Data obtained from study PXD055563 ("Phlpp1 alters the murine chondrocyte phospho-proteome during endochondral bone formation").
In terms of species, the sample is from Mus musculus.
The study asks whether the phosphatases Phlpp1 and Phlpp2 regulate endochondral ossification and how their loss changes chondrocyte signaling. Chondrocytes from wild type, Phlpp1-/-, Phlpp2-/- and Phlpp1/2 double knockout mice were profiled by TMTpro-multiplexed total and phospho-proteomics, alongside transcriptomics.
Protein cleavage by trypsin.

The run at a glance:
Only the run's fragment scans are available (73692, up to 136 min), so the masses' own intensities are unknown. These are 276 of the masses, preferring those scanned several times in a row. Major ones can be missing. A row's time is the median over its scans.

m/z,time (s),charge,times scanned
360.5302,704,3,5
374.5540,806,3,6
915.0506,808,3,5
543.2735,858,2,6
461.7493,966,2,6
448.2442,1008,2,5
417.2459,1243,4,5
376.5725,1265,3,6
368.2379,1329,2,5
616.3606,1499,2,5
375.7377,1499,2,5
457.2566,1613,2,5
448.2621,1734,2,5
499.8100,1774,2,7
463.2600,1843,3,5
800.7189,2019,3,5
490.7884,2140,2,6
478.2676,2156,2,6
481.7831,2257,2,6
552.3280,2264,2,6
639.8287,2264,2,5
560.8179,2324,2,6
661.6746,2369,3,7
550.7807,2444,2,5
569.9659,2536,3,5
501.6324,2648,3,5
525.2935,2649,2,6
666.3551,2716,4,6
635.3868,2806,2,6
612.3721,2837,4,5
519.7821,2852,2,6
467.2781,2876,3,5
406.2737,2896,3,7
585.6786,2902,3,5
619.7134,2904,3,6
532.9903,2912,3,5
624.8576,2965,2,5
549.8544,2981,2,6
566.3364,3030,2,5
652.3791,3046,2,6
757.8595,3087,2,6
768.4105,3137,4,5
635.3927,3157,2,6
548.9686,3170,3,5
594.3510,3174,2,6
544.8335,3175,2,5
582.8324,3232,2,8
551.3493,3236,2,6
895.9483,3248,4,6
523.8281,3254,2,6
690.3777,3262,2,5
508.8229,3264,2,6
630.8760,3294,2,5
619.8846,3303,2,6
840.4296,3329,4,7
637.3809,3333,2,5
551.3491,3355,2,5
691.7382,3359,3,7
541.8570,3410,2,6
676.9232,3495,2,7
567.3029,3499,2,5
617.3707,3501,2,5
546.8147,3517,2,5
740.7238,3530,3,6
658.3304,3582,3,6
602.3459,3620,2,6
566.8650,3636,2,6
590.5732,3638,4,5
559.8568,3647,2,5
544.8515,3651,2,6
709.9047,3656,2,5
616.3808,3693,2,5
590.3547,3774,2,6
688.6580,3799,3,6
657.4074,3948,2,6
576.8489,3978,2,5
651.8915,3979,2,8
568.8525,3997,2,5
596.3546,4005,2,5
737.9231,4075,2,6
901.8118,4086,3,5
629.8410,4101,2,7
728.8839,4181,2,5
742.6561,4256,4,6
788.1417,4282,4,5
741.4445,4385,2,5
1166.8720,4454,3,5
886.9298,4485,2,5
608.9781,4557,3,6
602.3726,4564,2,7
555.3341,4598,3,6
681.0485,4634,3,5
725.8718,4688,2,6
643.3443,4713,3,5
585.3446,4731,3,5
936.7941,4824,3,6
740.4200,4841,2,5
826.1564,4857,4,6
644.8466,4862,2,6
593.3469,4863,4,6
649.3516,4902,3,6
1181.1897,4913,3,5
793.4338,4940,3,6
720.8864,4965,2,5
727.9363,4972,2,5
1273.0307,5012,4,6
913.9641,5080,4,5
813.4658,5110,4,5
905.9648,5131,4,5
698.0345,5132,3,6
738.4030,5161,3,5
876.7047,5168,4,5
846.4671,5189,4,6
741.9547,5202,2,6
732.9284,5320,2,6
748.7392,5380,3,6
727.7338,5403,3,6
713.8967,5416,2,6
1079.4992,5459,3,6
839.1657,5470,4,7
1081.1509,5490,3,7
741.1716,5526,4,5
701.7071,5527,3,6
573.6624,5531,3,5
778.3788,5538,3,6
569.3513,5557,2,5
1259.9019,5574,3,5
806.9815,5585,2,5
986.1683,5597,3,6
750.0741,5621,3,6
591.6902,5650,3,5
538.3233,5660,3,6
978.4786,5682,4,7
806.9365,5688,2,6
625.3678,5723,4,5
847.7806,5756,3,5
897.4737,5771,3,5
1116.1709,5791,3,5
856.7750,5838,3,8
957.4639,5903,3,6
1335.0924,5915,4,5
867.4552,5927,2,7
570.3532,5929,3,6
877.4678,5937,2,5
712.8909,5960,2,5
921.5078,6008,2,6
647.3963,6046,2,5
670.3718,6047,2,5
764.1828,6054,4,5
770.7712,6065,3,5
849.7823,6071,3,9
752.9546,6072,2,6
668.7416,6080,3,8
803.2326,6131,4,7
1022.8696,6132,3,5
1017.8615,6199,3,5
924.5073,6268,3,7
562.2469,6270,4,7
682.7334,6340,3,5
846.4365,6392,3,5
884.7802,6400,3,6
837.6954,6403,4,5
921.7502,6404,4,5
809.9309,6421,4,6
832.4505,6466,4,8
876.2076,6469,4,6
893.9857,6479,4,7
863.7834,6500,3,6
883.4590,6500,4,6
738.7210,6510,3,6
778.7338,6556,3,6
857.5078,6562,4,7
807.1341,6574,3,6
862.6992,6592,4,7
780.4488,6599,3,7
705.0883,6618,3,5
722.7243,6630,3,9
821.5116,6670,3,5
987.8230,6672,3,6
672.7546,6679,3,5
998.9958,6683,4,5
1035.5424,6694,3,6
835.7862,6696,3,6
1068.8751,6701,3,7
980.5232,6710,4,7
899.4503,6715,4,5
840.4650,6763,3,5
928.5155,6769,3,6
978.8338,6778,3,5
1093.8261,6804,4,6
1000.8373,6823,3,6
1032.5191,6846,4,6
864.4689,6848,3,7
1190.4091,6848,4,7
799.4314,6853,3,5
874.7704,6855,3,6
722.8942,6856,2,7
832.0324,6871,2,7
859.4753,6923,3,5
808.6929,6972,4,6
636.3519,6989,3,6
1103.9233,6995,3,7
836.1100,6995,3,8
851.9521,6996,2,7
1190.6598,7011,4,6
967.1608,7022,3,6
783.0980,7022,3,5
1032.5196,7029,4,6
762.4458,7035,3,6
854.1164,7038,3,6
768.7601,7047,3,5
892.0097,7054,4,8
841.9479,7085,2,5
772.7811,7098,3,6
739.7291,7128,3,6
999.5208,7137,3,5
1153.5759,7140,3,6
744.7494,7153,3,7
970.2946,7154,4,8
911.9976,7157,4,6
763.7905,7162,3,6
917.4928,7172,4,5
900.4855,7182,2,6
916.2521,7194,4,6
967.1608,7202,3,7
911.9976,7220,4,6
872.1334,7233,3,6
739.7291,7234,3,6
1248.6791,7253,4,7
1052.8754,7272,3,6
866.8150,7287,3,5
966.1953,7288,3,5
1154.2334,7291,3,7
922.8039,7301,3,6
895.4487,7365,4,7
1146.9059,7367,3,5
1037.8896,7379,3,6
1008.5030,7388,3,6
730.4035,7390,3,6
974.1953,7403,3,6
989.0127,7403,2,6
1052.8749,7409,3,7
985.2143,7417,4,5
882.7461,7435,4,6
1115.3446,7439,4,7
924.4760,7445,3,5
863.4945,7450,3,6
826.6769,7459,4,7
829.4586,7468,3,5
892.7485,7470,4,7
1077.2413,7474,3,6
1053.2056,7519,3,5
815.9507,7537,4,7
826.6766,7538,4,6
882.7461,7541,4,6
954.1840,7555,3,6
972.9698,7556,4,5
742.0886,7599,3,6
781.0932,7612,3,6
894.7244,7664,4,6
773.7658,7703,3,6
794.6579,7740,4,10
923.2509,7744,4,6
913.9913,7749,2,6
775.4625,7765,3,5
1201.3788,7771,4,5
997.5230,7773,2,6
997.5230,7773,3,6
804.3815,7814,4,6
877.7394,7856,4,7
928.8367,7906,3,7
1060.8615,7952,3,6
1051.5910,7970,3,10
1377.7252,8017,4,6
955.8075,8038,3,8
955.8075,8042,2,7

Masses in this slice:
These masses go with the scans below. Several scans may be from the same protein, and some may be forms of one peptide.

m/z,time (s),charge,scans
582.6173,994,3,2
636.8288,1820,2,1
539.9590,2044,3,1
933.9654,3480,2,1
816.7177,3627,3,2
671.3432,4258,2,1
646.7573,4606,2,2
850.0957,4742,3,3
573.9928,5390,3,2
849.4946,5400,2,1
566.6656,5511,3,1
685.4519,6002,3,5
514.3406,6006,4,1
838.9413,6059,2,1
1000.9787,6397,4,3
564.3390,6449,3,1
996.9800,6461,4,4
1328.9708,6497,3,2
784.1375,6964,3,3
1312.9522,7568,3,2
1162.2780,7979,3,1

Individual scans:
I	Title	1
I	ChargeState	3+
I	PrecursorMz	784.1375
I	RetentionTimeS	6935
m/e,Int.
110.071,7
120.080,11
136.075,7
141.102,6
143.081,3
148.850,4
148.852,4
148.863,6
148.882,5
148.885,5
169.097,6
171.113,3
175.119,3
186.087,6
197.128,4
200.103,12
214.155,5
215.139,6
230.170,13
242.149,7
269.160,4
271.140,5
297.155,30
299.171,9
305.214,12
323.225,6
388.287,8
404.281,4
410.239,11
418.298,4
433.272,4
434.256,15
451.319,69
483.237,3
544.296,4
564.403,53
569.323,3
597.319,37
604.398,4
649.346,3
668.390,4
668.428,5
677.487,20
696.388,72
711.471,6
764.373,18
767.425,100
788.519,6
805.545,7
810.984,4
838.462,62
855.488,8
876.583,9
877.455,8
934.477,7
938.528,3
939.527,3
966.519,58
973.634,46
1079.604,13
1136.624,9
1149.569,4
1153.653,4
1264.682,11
Proposed sequence: [+304.2071]-EYVAAQLGQLPAQLLK[+304.2071] (0.99)
Assignments: {"136.075": "imm Y", "141.102": "int PA-CO", "143.081": "int AA", "169.097": "int PA", "171.113": "int VA", "186.087": "int GQ", "200.103": "int AQ", "214.155": "int QL-CO", "242.149": "int QL", "271.140": "int AAQ", "297.155": "int PAQ", "299.171": "int QLG", "305.214": "intact tag", "410.239": "int QLPA", "434.256": "b1", "451.319": "y1", "564.403": "y2", "569.323": "a2", "597.319": "b2", "668.390": "a3", "677.487": "y3", "696.388": "b3", "767.425": "b4", "788.519": "y4-NH3", "805.545": "y4", "838.462": "b5", "876.583": "y5", "938.528": "a6", "939.527": "a6 iso1", "966.519": "b6", "973.634": "y6", "1079.604": "b7", "1136.624": "b8", "1264.682": "b9"}
Looks chimeric with: [+304.2071]-QSEDLGSQFTEIFIK[+304.2071] (3+, m/z 784.10): b3 649.346, y3 711.471, b4 764.373, b5 877.455, b6 934.477, b8 1149.569

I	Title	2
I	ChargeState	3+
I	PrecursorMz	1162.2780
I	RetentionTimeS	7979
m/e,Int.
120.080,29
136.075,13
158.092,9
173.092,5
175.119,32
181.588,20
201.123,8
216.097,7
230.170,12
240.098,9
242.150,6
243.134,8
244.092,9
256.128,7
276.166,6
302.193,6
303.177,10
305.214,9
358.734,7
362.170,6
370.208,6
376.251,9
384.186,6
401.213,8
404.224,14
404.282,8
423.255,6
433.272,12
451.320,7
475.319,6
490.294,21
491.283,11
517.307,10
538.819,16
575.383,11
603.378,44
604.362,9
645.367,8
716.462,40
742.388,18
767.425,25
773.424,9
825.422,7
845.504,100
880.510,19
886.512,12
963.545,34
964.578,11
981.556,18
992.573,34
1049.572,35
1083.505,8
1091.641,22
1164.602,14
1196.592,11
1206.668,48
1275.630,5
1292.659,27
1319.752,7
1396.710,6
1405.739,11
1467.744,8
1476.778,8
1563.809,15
Proposed sequence: [+304.2071]-QGLLEFVDITATNNTSAIQDYLQQLTGAR (0.99)
Assignments: {"120.080": "imm F", "136.075": "imm Y", "158.092": "y1-NH3", "173.092": "int TA", "175.119": "y1", "216.097": "int TN", "242.150": "int IQ", "243.134": "int LE", "244.092": "int QD", "303.177": "y3", "305.214": "intact tag", "362.170": "int FVD", "370.208": "int LQQ", "404.224": "y4", "433.272": "b1", "490.294": "b2", "517.307": "y5", "575.383": "a3", "603.378": "b3", "645.367": "y6", "716.462": "b4", "773.424": "y7", "845.504": "b5", "886.512": "y8", "964.578": "a6", "992.573": "b6", "1049.572": "y9", "1091.641": "b7", "1164.602": "y10", "1206.668": "b8", "1275.630": "y11-NH3", "1292.659": "y11", "1319.752": "b9", "1405.739": "y12", "1476.778": "y13", "1563.809": "y14"}

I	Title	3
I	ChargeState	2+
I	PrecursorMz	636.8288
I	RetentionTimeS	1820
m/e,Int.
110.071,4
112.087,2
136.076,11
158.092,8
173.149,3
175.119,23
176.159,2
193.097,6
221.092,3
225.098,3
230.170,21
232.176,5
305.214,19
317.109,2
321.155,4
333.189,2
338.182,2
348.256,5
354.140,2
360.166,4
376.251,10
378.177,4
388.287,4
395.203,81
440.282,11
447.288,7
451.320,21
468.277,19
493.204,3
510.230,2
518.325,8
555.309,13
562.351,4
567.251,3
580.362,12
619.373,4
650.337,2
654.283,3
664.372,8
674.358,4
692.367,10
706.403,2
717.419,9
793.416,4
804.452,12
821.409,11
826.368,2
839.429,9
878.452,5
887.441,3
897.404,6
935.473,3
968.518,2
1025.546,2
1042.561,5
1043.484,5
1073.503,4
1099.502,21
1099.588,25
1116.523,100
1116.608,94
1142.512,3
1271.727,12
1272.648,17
Proposed sequence: [+304.2071]-AAATSGDGYR (0.99)
Assignments: {"112.087": "imm R-NH3", "136.076": "imm Y", "158.092": "y1-NH3", "175.119": "y1", "305.214": "intact tag", "317.109": "int SGDG", "321.155": "y2-NH3", "338.182": "y2", "348.256": "a1", "376.251": "b1", "395.203": "y3", "447.288": "b2", "493.204": "y4-NH3", "510.230": "y4", "518.325": "b3", "567.251": "y5", "619.373": "b4", "654.283": "y6", "706.403": "b5", "826.368": "y8", "878.452": "b7", "897.404": "y9", "935.473": "b8", "1272.648": "parent"}

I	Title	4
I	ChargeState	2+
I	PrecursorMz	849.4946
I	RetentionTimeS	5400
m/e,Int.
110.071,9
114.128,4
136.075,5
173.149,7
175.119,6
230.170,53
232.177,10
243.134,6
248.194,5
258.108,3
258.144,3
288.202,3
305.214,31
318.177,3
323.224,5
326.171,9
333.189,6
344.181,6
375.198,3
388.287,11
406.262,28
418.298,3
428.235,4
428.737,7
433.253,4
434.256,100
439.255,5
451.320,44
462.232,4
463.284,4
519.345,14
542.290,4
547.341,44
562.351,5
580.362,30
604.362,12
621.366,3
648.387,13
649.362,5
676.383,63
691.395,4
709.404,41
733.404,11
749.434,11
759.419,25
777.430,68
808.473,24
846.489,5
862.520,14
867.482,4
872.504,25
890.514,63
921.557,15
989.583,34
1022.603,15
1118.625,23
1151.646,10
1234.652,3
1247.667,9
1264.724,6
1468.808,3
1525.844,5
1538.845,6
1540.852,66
Proposed sequence: [+304.2071]-EIETLVEEK[+304.2071] (0.99)
Assignments: {"243.134": "int IE", "305.214": "intact tag", "326.171": "int IET-H2O", "344.181": "int IET", "406.262": "a1", "434.256": "b1", "451.320": "y1", "519.345": "a2", "547.341": "b2", "562.351": "y2-H2O", "580.362": "y2", "648.387": "a3", "676.383": "b3", "691.395": "y3-H2O", "709.404": "y3", "749.434": "a4", "759.419": "b4-H2O", "777.430": "b4", "808.473": "y4", "862.520": "a5", "872.504": "b5-H2O", "890.514": "b5", "921.557": "y5", "989.583": "b6", "1022.603": "y6", "1118.625": "b7", "1151.646": "y7", "1247.667": "b8", "1264.724": "y8"}

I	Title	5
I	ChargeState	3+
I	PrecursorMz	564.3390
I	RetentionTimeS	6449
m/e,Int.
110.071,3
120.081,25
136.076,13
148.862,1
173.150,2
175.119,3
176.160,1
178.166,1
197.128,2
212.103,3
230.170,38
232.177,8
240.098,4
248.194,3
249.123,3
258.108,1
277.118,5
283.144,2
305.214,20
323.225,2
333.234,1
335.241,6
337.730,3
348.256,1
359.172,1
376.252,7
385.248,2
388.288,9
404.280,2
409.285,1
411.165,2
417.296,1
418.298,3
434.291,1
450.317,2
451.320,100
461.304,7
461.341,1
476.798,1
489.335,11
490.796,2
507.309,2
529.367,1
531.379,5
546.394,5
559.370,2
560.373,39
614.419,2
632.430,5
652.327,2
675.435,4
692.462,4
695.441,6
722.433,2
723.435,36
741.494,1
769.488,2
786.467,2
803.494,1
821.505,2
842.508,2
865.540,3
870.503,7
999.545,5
Proposed sequence: [+304.2071]-ALAYFEQLK[+304.2071] (0.99)
Assignments: {"120.081": "imm F", "136.076": "imm Y", "240.098": "int EQ-H2O", "249.123": "int FE-CO", "258.108": "int EQ", "277.118": "int FE", "305.214": "intact tag", "348.256": "a1", "376.252": "b1", "434.291": "y1-NH3", "451.320": "y1", "461.341": "a2", "489.335": "b2", "546.394": "y2-H2O", "560.373": "b3", "675.435": "y3-NH3", "692.462": "y3", "695.441": "a4", "723.435": "b4", "803.494": "y4-H2O", "821.505": "y4", "842.508": "a5", "870.503": "b5", "999.545": "b6"}

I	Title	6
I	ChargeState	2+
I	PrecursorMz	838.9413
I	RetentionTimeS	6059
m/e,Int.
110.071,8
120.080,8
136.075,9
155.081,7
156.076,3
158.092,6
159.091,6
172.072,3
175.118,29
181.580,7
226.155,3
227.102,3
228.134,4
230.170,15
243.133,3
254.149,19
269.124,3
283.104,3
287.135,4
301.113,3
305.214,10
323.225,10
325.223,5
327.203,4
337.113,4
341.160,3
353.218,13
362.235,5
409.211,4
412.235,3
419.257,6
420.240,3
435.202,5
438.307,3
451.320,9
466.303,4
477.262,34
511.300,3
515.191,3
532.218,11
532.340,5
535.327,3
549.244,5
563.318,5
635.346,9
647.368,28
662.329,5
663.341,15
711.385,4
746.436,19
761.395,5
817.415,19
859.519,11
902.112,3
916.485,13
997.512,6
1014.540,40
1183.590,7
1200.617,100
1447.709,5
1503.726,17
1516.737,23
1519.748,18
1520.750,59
Proposed sequence: [+304.2071]-GDWPGVVLNMER (0.99)
Assignments: {"155.081": "int PG", "158.092": "y1-NH3", "159.091": "imm W", "175.118": "y1", "228.134": "int LN", "254.149": "int PGV", "287.135": "y2-NH3", "305.214": "intact tag", "327.203": "int VLN", "341.160": "int WPG", "353.218": "int PGVV", "362.235": "b1", "435.202": "y3", "466.303": "int PGVVL", "477.262": "b2", "532.218": "y4-NH3", "549.244": "y4", "635.346": "a3", "662.329": "y5", "663.341": "b3", "761.395": "y6", "817.415": "b5", "916.485": "b6", "997.512": "y9-NH3", "1014.540": "y9", "1183.590": "y10-NH3", "1200.617": "y10"}

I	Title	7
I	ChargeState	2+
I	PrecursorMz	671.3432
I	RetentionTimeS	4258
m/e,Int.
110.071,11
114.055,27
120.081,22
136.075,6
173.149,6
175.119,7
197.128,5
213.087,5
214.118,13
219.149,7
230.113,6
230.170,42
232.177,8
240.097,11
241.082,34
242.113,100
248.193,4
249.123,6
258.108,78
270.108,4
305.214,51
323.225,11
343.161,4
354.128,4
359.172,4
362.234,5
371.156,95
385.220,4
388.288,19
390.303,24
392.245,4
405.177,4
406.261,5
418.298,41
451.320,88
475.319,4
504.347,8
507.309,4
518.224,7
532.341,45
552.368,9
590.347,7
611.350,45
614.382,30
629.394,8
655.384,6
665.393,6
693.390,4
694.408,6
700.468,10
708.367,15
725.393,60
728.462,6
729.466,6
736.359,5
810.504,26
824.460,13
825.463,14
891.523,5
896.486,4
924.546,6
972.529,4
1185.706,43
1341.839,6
Proposed sequence: [+42.0106]-AQEFVNC[+57.0215]K[+304.2071] (0.99)
Assignments: {"114.055": "b1", "120.081": "imm F", "214.118": "a2", "230.113": "int QE-CO", "240.097": "int QE-H2O", "242.113": "b2", "258.108": "int QE", "305.214": "intact tag", "343.161": "a3", "354.128": "b3-NH3", "371.156": "b3", "405.177": "int QEF", "451.320": "y1", "518.224": "b4", "611.350": "y2", "708.367": "y3-NH3", "725.393": "y3", "824.460": "y4"}

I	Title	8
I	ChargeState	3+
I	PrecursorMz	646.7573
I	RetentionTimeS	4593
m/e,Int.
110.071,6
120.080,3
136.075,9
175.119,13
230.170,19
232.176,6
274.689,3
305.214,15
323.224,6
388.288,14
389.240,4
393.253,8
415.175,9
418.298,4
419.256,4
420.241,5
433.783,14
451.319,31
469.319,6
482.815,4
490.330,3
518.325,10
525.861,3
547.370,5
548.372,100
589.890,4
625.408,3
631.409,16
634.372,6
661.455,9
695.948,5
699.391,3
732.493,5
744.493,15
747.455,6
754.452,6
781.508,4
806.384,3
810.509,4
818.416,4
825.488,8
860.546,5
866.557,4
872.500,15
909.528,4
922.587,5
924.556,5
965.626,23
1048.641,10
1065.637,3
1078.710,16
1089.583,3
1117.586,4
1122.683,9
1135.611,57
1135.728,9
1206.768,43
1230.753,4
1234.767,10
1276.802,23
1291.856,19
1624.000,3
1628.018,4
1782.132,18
Proposed sequence: [+304.2071]-K[+304.2071]EVIQALPK[+304.2071] (0.99)
Assignments: {"274.689": "y2 2+", "305.214": "intact tag", "433.783": "b2 2+", "451.319": "y1", "548.372": "y2", "661.455": "y3", "695.948": "b7 2+", "732.493": "y4", "860.546": "y5", "866.557": "b2", "965.626": "b3", "1078.710": "b4", "1206.768": "b5"}

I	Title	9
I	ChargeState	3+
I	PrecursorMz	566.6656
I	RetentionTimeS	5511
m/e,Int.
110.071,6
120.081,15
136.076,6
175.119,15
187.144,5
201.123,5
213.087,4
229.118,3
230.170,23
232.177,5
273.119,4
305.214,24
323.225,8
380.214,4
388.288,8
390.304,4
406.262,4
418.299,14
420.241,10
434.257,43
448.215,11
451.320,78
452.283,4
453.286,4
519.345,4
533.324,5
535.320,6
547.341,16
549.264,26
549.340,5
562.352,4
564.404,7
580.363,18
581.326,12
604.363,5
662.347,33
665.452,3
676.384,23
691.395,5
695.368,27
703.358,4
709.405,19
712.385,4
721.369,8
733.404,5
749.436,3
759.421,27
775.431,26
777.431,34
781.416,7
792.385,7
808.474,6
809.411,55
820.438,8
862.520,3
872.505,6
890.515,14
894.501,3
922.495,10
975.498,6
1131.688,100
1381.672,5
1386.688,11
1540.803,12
The same neutral mass as scan 4, at another charge, but 2 min later. Recurring here: scan 4's b2, b3, b4, b5, y1, y2, y3 and y4.
Proposed sequence: [+304.2071]-EIETLVEEK[+304.2071] (0.99)
Assignments: {"305.214": "intact tag", "406.262": "a1", "434.257": "b1", "451.320": "y1", "519.345": "a2", "547.341": "b2", "562.352": "y2-H2O", "580.363": "y2", "676.384": "b3", "691.395": "y3-H2O", "709.405": "y3", "749.436": "a4", "759.421": "b4-H2O", "777.431": "b4", "808.474": "y4", "862.520": "a5", "872.505": "b5-H2O", "890.515": "b5"}
Looks chimeric with: [+304.2071]-EFNNLLITGTDR (3+, m/z 566.31): y1 175.119, y4 448.215, y5 549.264, b2 581.326, y6 662.347, b3 695.368, y7 775.431, b4 809.411, b5 922.495

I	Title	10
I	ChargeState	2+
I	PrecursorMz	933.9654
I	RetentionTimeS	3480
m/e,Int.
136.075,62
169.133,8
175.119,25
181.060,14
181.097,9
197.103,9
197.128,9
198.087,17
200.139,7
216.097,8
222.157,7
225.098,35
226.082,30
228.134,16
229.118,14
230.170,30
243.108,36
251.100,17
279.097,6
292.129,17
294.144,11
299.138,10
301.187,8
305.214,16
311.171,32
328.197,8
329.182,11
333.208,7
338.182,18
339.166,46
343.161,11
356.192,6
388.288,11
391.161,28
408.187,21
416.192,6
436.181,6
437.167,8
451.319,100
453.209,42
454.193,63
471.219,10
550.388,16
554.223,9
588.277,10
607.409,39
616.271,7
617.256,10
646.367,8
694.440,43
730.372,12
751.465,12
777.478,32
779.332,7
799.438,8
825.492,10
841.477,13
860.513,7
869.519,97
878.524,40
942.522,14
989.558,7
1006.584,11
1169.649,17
Proposed sequence: QNLDYYQTM[+15.9949]SGVK[+304.2071] (0.99)
Assignments: {"136.075": "imm Y", "200.139": "int NL-CO", "225.098": "b2-H2O", "226.082": "b2-NH3", "228.134": "int NL", "229.118": "int LD", "243.108": "b2", "251.100": "int DY-CO", "279.097": "int DY", "292.129": "int YQ", "305.214": "intact tag", "328.197": "a3", "338.182": "b3-H2O", "339.166": "b3-NH3", "343.161": "int NLD", "356.192": "b3", "451.319": "y1", "453.209": "b4-H2O", "454.193": "b4-NH3", "471.219": "b4", "550.388": "y2", "607.409": "y3", "616.271": "b5-H2O", "617.256": "b5-NH3", "694.440": "y4", "777.478": "y5-CH4SO", "779.332": "b6-H2O", "841.477": "y5", "878.524": "y6-CH4SO", "942.522": "y6", "1006.584": "y7-CH4SO", "1169.649": "y8-CH4SO"}

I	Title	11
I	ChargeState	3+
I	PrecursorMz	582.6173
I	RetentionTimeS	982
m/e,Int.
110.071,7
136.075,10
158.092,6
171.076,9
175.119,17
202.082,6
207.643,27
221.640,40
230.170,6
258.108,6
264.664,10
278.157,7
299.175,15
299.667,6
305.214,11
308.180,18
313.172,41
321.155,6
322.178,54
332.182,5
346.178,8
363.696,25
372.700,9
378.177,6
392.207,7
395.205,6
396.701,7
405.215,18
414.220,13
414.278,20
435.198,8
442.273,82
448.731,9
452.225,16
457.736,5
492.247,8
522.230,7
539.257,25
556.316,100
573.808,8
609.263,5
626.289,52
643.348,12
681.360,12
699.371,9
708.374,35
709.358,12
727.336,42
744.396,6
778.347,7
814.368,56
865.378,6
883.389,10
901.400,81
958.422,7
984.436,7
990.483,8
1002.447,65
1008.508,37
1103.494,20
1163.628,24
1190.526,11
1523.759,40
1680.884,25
Proposed sequence: [+304.2071]-HNSTTSSTSSGGYR (0.99)
Assignments: {"110.071": "imm H", "136.075": "imm Y", "158.092": "y1-NH3", "175.119": "y1", "202.082": "int NS", "221.640": "b1 2+", "305.214": "intact tag", "313.172": "b3-H2O 2+", "321.155": "y2-NH3", "322.178": "b3 2+", "363.696": "b4-H2O 2+", "372.700": "b4 2+", "378.177": "y3-NH3", "395.205": "y3", "414.220": "b5-H2O 2+", "414.278": "a1", "435.198": "y4-NH3", "442.273": "b1", "452.225": "y4", "457.736": "b6-H2O 2+", "522.230": "y5-NH3", "539.257": "y5", "556.316": "b2", "609.263": "y6-NH3", "626.289": "y6", "643.348": "b3", "727.336": "y7", "744.396": "b4", "814.368": "y8", "883.389": "y9-H2O", "901.400": "y9", "984.436": "y10-H2O", "1002.447": "y10", "1103.494": "y11", "1190.526": "y12"}

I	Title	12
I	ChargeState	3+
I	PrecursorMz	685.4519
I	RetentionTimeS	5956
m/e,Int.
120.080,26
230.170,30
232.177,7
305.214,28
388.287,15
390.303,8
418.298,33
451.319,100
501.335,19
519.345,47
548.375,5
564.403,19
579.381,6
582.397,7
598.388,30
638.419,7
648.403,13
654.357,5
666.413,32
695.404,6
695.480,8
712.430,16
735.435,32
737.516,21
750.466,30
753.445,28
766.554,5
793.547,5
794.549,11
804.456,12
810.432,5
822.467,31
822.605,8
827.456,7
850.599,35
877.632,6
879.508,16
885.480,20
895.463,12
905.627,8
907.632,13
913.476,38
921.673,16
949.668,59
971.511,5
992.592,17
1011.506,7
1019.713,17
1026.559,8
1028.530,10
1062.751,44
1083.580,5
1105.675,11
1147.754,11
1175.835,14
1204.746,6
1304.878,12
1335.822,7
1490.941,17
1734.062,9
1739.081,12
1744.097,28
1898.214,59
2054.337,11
Proposed sequence: [+304.2071]-K[+304.2071]LVILEGELK[+304.2071] (0.99)
Assignments: {"305.214": "intact tag", "451.319": "y1", "564.403": "y2", "737.516": "b1", "750.466": "y4", "822.605": "a2", "850.599": "b2", "879.508": "y5", "921.673": "a3", "949.668": "b3", "992.592": "y6", "1062.751": "b4", "1105.675": "y7", "1175.835": "b5", "1204.746": "y8", "1304.878": "b6", "1490.941": "b8", "2054.337": "parent"}

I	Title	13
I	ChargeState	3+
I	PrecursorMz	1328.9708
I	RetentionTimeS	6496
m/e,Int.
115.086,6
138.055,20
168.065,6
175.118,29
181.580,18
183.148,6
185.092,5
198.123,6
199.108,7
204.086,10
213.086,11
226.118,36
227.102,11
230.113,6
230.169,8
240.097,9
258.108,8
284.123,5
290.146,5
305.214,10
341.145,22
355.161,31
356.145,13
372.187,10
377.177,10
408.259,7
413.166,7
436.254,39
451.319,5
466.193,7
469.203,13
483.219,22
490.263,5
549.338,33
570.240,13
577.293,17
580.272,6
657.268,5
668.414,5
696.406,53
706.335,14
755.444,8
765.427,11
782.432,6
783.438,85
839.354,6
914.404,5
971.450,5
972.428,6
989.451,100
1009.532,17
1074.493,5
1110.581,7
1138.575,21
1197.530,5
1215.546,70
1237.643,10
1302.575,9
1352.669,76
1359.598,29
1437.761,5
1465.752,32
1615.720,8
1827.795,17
Proposed sequence: [+304.2071]-MLFSPEEVDLPQEQPLPDQQGSPEPGEESLSDR (0.99)
Assignments: {"175.118": "y1", "185.092": "int SP", "198.123": "int PQ-CO", "199.108": "int PE-CO", "213.086": "int PD", "226.118": "int PQ", "227.102": "int PE", "230.113": "int QE-CO", "240.097": "int QE-H2O", "258.108": "int QE", "284.123": "int EPG", "290.146": "y2", "305.214": "intact tag", "341.145": "int PDQ", "355.161": "int PQE", "356.145": "int PEE", "377.177": "y3", "408.259": "a1", "413.166": "int EPGE", "436.254": "b1", "469.203": "int PDQQ", "483.219": "int PQEQ", "490.263": "y4", "549.338": "b2", "570.240": "int PEEVD", "577.293": "y5", "580.272": "int PQEQP", "668.414": "a3", "696.406": "b3", "706.335": "y6", "755.444": "a4", "765.427": "b4-H2O", "783.438": "b4", "914.404": "y17 2+", "971.450": "y9-H2O", "972.428": "y9-NH3", "989.451": "y9", "1009.532": "b6", "1074.493": "y20-H2O 2+", "1110.581": "a7", "1138.575": "b7", "1197.530": "y11-H2O", "1215.546": "y11", "1237.643": "b8", "1302.575": "y12", "1352.669": "b9", "1359.598": "y13", "1437.761": "a10", "1465.752": "b10", "1615.720": "y15", "1827.795": "y17"}

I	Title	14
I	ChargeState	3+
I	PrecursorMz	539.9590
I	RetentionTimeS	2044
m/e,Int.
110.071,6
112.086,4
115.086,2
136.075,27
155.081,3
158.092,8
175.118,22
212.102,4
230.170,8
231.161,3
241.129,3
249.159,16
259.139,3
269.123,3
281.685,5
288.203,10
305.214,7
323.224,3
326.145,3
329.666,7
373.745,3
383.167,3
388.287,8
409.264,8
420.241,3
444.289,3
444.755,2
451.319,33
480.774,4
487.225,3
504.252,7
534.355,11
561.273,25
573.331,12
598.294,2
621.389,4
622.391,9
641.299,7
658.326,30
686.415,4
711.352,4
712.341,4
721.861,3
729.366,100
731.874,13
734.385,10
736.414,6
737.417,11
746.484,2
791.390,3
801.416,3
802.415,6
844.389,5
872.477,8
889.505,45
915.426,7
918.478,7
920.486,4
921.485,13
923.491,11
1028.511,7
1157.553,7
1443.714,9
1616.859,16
Proposed sequence: [+304.2071]-RELADAPGGGGGTR (0.99)
Assignments: {"112.086": "imm R-NH3", "155.081": "int PG", "158.092": "y1-NH3", "175.118": "y1", "212.102": "int PGG", "231.161": "b1 2+", "259.139": "y2-NH3", "269.123": "int PGGG", "305.214": "intact tag", "326.145": "int PGGGG", "329.666": "y8 2+", "383.167": "int PGGGGG", "480.774": "b6 2+", "487.225": "y6-NH3", "504.252": "y6", "561.273": "y7", "573.331": "b2-NH3", "641.299": "y8-NH3", "658.326": "y8", "686.415": "b3-NH3", "711.352": "y9-H2O", "712.341": "y9-NH3", "729.366": "y9", "844.389": "y10", "872.477": "b5-NH3", "889.505": "b5", "915.426": "y11", "1028.511": "y12", "1157.553": "y13"}

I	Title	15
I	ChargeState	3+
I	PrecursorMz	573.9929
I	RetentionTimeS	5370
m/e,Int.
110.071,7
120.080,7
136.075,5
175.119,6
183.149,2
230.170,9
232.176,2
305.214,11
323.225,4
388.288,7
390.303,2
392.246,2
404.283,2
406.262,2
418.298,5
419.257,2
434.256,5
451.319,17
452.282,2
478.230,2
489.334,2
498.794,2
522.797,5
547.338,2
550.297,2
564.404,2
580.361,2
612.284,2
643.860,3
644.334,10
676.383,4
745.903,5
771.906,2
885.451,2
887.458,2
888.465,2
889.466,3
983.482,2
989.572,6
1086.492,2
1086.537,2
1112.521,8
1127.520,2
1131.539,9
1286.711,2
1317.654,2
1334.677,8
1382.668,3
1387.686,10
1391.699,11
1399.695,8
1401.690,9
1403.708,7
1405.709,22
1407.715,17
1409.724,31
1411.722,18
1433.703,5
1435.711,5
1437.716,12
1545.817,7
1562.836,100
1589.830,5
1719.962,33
Proposed sequence: [+304.2071]-EIETLVEEK[+304.2071] with a sodium ion in place of a proton (+21.982 Da) (unlocalised) (0.35); alternatively anything else (0.65)
Assignments: {"305.214": "intact tag", "406.262": "a1", "434.256": "b1", "451.319": "y1", "522.797": "y6 2+", "547.338": "b2", "580.361": "y2", "643.860": "y8 2+", "676.383": "b3", "1286.711": "y8", "1719.962": "parent"}

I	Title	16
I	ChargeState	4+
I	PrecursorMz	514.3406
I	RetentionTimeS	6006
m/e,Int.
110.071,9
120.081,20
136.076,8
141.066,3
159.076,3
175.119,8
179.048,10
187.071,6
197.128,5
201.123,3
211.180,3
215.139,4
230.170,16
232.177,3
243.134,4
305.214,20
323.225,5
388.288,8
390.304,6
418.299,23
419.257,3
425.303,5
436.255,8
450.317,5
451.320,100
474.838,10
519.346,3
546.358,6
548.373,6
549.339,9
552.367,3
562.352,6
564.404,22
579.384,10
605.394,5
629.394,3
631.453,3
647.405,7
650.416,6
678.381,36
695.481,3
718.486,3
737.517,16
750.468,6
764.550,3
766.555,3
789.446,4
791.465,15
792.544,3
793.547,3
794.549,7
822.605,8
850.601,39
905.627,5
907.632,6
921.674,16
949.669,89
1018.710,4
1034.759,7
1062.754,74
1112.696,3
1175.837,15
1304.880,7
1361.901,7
Same neutral mass as scan 12, at another charge. The peaks in common include that scan's b2, b3, b4, b5, b6, y1, y2 and y4.
Proposed sequence: [+304.2071]-K[+304.2071]LVILEGELK[+304.2071] (0.99)
Assignments: {"159.076": "int EG-CO", "187.071": "int EG", "215.139": "int LE-CO", "243.134": "int LE", "305.214": "intact tag", "451.320": "y1", "564.404": "y2", "650.416": "y9-H2O 2+", "737.517": "b1", "750.468": "y4", "822.605": "a2", "850.601": "b2", "921.674": "a3", "949.669": "b3", "1034.759": "a4", "1062.754": "b4", "1175.837": "b5", "1304.880": "b6", "1361.901": "b7"}

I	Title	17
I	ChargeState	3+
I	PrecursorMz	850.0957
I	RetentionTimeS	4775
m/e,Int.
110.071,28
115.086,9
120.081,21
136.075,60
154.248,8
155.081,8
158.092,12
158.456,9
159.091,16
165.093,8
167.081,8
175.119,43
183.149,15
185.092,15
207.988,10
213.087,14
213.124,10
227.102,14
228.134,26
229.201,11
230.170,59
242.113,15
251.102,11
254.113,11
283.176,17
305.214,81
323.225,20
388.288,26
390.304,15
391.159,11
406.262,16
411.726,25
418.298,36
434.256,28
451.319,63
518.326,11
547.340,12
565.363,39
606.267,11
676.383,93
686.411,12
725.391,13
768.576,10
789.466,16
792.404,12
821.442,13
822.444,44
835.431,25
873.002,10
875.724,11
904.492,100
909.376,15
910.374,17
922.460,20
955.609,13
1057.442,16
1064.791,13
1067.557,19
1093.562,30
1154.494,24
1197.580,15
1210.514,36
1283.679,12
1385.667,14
Proposed sequence: [+304.2071]-EIEIDYTGTEPSSPC[+57.0215]NK[+304.2071] (0.99)
Assignments: {"136.075": "imm Y", "305.214": "intact tag", "406.262": "a1", "411.726": "y4 2+", "434.256": "b1", "451.319": "y1", "547.340": "b2", "565.363": "y2", "676.383": "b3", "725.391": "y3", "789.466": "b4", "822.444": "y4", "904.492": "b5", "1067.557": "b6", "1093.562": "y7"}

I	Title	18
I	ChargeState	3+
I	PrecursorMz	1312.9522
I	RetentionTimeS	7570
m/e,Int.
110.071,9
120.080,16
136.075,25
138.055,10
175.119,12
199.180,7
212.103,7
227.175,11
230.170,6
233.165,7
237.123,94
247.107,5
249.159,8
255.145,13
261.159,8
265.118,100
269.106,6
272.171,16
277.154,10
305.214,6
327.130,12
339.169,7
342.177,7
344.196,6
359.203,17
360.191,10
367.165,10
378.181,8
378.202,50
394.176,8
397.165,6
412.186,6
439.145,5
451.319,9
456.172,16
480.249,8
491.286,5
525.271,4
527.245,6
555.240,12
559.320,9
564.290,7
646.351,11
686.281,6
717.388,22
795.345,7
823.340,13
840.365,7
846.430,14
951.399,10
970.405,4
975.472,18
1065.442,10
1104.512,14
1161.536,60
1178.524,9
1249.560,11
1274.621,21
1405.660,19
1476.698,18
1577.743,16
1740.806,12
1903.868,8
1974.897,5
Proposed sequence: TYLLFFPNDEVMHQNLAYYTAMLGEEEASSISPR (0.99)
Assignments: {"110.071": "imm H", "120.080": "imm F", "136.075": "imm Y", "175.119": "y1", "199.180": "int LL-CO", "212.103": "int PN", "227.175": "int LL", "233.165": "int LF-CO", "237.123": "a2", "247.107": "b2-H2O", "249.159": "int YL-CO", "255.145": "y2-NH3", "261.159": "int LF", "265.118": "b2", "269.106": "int MH", "272.171": "y2", "277.154": "int YL", "327.130": "int PND", "342.177": "y3-NH3", "359.203": "y3", "360.191": "b3-H2O", "378.202": "b3", "397.165": "int MHQ", "456.172": "int PNDE", "491.286": "b4", "555.240": "int PNDEV", "559.320": "y5", "646.351": "y6", "686.281": "int PNDEVM", "717.388": "y7", "846.430": "y8", "975.472": "y9", "1104.512": "y10", "1161.536": "y11", "1274.621": "y12", "1405.660": "y13", "1476.698": "y14", "1577.743": "y15", "1740.806": "y16", "1903.868": "y17", "1974.897": "y18"}

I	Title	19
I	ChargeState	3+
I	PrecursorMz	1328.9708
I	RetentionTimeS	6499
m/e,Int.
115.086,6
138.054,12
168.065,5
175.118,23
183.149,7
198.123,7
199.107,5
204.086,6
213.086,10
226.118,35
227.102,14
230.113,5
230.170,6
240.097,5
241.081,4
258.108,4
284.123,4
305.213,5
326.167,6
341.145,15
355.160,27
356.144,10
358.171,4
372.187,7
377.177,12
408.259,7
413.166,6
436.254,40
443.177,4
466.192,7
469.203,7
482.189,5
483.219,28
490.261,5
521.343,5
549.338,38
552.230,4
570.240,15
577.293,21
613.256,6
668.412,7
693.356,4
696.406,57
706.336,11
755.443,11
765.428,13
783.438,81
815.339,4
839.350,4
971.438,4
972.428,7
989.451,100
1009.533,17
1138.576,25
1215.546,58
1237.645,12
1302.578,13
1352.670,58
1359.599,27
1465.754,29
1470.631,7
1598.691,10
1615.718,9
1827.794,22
Same precursor as scan 13 and at about the same time. The peaks in common include scan 13's y5, y6, y9, y11, y12, y13, y15 and y17.
Proposed sequence: [+304.2071]-MLFSPEEVDLPQEQPLPDQQGSPEPGEESLSDR (0.99)
Assignments: {"175.118": "y1", "198.123": "int PQ-CO", "199.107": "int PE-CO", "213.086": "int PD", "226.118": "int PQ", "227.102": "int PE", "230.113": "int QE-CO", "240.097": "int QE-H2O", "258.108": "int QE", "284.123": "int EPG", "305.213": "intact tag", "341.145": "int PDQ", "355.160": "int PQE", "356.144": "int PEE", "377.177": "y3", "408.259": "a1", "413.166": "int EPGE", "436.254": "b1", "443.177": "int SPEE", "469.203": "int PDQQ", "483.219": "int PQEQ", "490.261": "y4", "521.343": "a2", "549.338": "b2", "570.240": "int PEEVD", "577.293": "y5", "613.256": "int PDQQGS", "668.412": "a3", "693.356": "int PQEQPL", "696.406": "b3", "706.336": "y6", "755.443": "a4", "765.428": "b4-H2O", "783.438": "b4", "971.438": "y9-H2O", "972.428": "y9-NH3", "989.451": "y9", "1009.533": "b6", "1138.576": "b7", "1215.546": "y11", "1237.645": "b8", "1302.578": "y12", "1352.670": "b9", "1359.599": "y13", "1465.754": "b10", "1470.631": "y14-NH3", "1598.691": "y15-NH3", "1615.718": "y15", "1827.794": "y17"}

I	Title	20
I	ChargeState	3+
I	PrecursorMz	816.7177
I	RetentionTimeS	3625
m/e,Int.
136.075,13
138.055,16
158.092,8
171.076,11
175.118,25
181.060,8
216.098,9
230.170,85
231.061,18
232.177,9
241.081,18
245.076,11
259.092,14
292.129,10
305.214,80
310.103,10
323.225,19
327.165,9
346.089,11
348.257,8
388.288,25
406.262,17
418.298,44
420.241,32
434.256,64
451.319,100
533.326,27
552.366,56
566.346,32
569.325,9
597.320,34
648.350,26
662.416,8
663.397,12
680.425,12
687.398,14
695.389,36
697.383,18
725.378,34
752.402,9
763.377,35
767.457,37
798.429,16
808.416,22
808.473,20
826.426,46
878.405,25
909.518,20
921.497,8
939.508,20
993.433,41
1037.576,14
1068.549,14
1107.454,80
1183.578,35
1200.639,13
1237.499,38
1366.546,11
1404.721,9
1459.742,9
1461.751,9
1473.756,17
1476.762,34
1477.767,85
Proposed sequence: [+304.2071]-LDDDDDDEEESVSQTK[+304.2071] (0.99)
Assignments: {"305.214": "intact tag", "346.089": "int DDD", "418.298": "b1", "451.319": "y1", "533.326": "b2", "552.366": "y2", "597.320": "y8-H2O 2+", "648.350": "b3", "662.416": "y3-H2O", "663.397": "y3-NH3", "680.425": "y3", "763.377": "b4", "767.457": "y4", "878.405": "b5", "993.433": "b6", "1237.499": "b8", "1366.546": "b9"}

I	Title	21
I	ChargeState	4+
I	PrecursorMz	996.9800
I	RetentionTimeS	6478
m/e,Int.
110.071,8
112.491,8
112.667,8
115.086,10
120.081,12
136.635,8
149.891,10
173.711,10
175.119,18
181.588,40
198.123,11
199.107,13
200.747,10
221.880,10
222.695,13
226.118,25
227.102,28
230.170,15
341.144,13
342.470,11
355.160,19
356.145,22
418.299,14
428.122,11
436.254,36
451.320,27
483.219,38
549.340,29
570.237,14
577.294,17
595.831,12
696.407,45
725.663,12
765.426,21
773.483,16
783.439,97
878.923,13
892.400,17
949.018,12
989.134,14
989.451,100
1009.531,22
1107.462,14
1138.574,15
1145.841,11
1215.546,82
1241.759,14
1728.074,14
The same neutral mass as scan 13, at another charge and at about the same time. The peaks in common include scan 13's b3, b4, b6, b7, y1, y5, y9 and y11.
Proposed sequence: [+304.2071]-MLFSPEEVDLPQEQPLPDQQGSPEPGEESLSDR (0.90)
Assignments: {"120.081": "imm F", "175.119": "y1", "198.123": "int PQ-CO", "199.107": "int PE-CO", "226.118": "int PQ", "227.102": "int PE", "341.144": "int PDQ", "355.160": "int PQE", "356.145": "int PEE", "436.254": "b1", "483.219": "int PQEQ", "549.340": "b2", "570.237": "int PEEVD", "577.294": "y5", "696.407": "b3", "765.426": "b4-H2O", "783.439": "b4", "892.400": "y8", "989.451": "y9", "1009.531": "b6", "1138.574": "b7", "1215.546": "y11"}

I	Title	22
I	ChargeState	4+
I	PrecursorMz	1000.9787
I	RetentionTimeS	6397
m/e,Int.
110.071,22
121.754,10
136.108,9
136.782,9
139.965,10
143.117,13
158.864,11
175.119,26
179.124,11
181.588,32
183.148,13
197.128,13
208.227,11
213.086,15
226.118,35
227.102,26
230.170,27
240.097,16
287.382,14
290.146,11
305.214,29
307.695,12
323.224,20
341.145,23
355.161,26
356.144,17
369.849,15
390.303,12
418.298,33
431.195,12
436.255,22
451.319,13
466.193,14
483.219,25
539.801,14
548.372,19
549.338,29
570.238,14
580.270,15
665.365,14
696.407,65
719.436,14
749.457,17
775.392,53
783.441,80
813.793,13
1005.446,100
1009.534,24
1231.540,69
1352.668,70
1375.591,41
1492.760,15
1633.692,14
Proposed sequence: [+304.2071]-MLFSPEEVDLPQEQPLPDQQGSPEP[+15.9949]GEESLSDR (0.35); alternatively anything else (0.65)
Assignments: {"175.119": "y1", "213.086": "int PD", "226.118": "int PQ", "227.102": "int PE", "290.146": "y2", "305.214": "intact tag", "341.145": "int PDQ", "355.161": "int PQE", "356.144": "int PEE", "436.255": "b1", "483.219": "int PQEQ", "549.338": "b2", "570.238": "int PEEVD", "580.270": "int PQEQP", "696.407": "b3", "783.441": "b4", "1005.446": "y9", "1009.534": "b6", "1231.540": "y11", "1352.668": "b9", "1375.591": "y13"}

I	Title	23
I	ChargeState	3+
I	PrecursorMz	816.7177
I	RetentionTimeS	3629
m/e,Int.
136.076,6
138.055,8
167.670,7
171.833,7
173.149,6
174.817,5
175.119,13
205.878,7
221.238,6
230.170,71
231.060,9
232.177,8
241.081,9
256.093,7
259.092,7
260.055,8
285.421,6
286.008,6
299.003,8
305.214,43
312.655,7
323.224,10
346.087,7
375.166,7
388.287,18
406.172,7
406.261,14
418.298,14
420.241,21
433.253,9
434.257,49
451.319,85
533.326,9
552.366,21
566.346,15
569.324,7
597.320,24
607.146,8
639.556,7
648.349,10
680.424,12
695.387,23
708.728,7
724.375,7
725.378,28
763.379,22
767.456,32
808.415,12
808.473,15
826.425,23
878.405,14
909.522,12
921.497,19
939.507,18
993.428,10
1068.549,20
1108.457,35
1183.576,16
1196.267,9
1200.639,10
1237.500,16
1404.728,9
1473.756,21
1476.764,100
The same precursor as scan 20 and at about the same time. The peaks in common include that scan's b4, b5, b6, b8, y1, y2, y3 and y4.
Proposed sequence: [+304.2071]-LDDDDDDEEESVSQTK[+304.2071] (0.99)
Assignments: {"305.214": "intact tag", "346.087": "int DDD", "418.298": "b1", "451.319": "y1", "533.326": "b2", "552.366": "y2", "597.320": "y8-H2O 2+", "648.349": "b3", "680.424": "y3", "763.379": "b4", "767.456": "y4", "878.405": "b5", "993.428": "b6", "1108.457": "b7", "1237.500": "b8"}

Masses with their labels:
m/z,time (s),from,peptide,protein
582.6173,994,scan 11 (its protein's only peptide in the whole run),[+304.2071]-HNSTTSSTSSGGYR,Abi1 (rests on one peptide)
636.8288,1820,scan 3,[+304.2071]-AAATSGDGYR,P3h1
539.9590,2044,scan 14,[+304.2071]-RELADAPGGGGGTR,Safb2
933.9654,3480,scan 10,QNLDYYQTM[+15.9949]SGVK[+304.2071],P3h1
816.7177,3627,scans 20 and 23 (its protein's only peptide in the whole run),[+304.2071]-LDDDDDDEEESVSQTK[+304.2071],Rbm34 (rests on one peptide)
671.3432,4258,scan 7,[+42.0106]-AQEFVNC[+57.0215]K[+304.2071],Glrx
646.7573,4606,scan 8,[+304.2071]-K[+304.2071]EVIQALPK[+304.2071],Sympk
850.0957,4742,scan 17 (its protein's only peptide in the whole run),[+304.2071]-EIEIDYTGTEPSSPC[+57.0215]NK[+304.2071],Tmem30a (rests on one peptide)
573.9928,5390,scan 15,[+304.2071]-EIETLVEEK[+304.2071] with a sodium ion in place of a proton (+21.982 Da) (unlocalised) (only a guess),"P3h1, if the peptide is right"
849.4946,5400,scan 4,[+304.2071]-EIETLVEEK[+304.2071],P3h1
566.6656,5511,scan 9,[+304.2071]-EIETLVEEK[+304.2071],P3h1
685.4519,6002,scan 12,[+304.2071]-K[+304.2071]LVILEGELK[+304.2071],Tpm4
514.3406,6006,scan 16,[+304.2071]-K[+304.2071]LVILEGELK[+304.2071],Tpm4
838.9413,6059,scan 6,[+304.2071]-GDWPGVVLNMER,P3h1
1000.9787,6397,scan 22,[+304.2071]-MLFSPEEVDLPQEQPLPDQQGSPEP[+15.9949]GEESLSDR (only a guess),"P3h1, if the peptide is right"
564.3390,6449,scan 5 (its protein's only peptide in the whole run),[+304.2071]-ALAYFEQLK[+304.2071],Xpot (rests on one peptide)
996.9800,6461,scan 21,[+304.2071]-MLFSPEEVDLPQEQPLPDQQGSPEPGEESLSDR,P3h1
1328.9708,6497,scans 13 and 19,[+304.2071]-MLFSPEEVDLPQEQPLPDQQGSPEPGEESLSDR,P3h1
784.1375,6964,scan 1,[+304.2071]-EYVAAQLGQLPAQLLK[+304.2071],Safb2
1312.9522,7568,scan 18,TYLLFFPNDEVMHQNLAYYTAMLGEEEASSISPR,P3h1
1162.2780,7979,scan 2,[+304.2071]-QGLLEFVDITATNNTSAIQDYLQQLTGAR,Glrx

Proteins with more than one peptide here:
- Scans 1 and 14: 2 peptides of Scaffold attachment factor B2 (Safb2, Q80YR5). These scans cover residues 159-174 and 311-324 of its 991 residues.
- Scans 2 and 7: 2 peptides of Glutaredoxin-1 (Glrx, Q9QUH0). These scans cover residues 2-9 and 40-68 of its 107 residues.
- Scans 3, 4, 6, 9, 10, 13, 18, 19 and 21: 6 peptides of Prolyl 3-hydroxylase 1 (P3h1, Q3V1T4). These scans cover residues 50-61, 184-196, 329-362, 430-438, 495-504 and 699-731 of its 739 residues. Scans 15 and 22 may belong here too.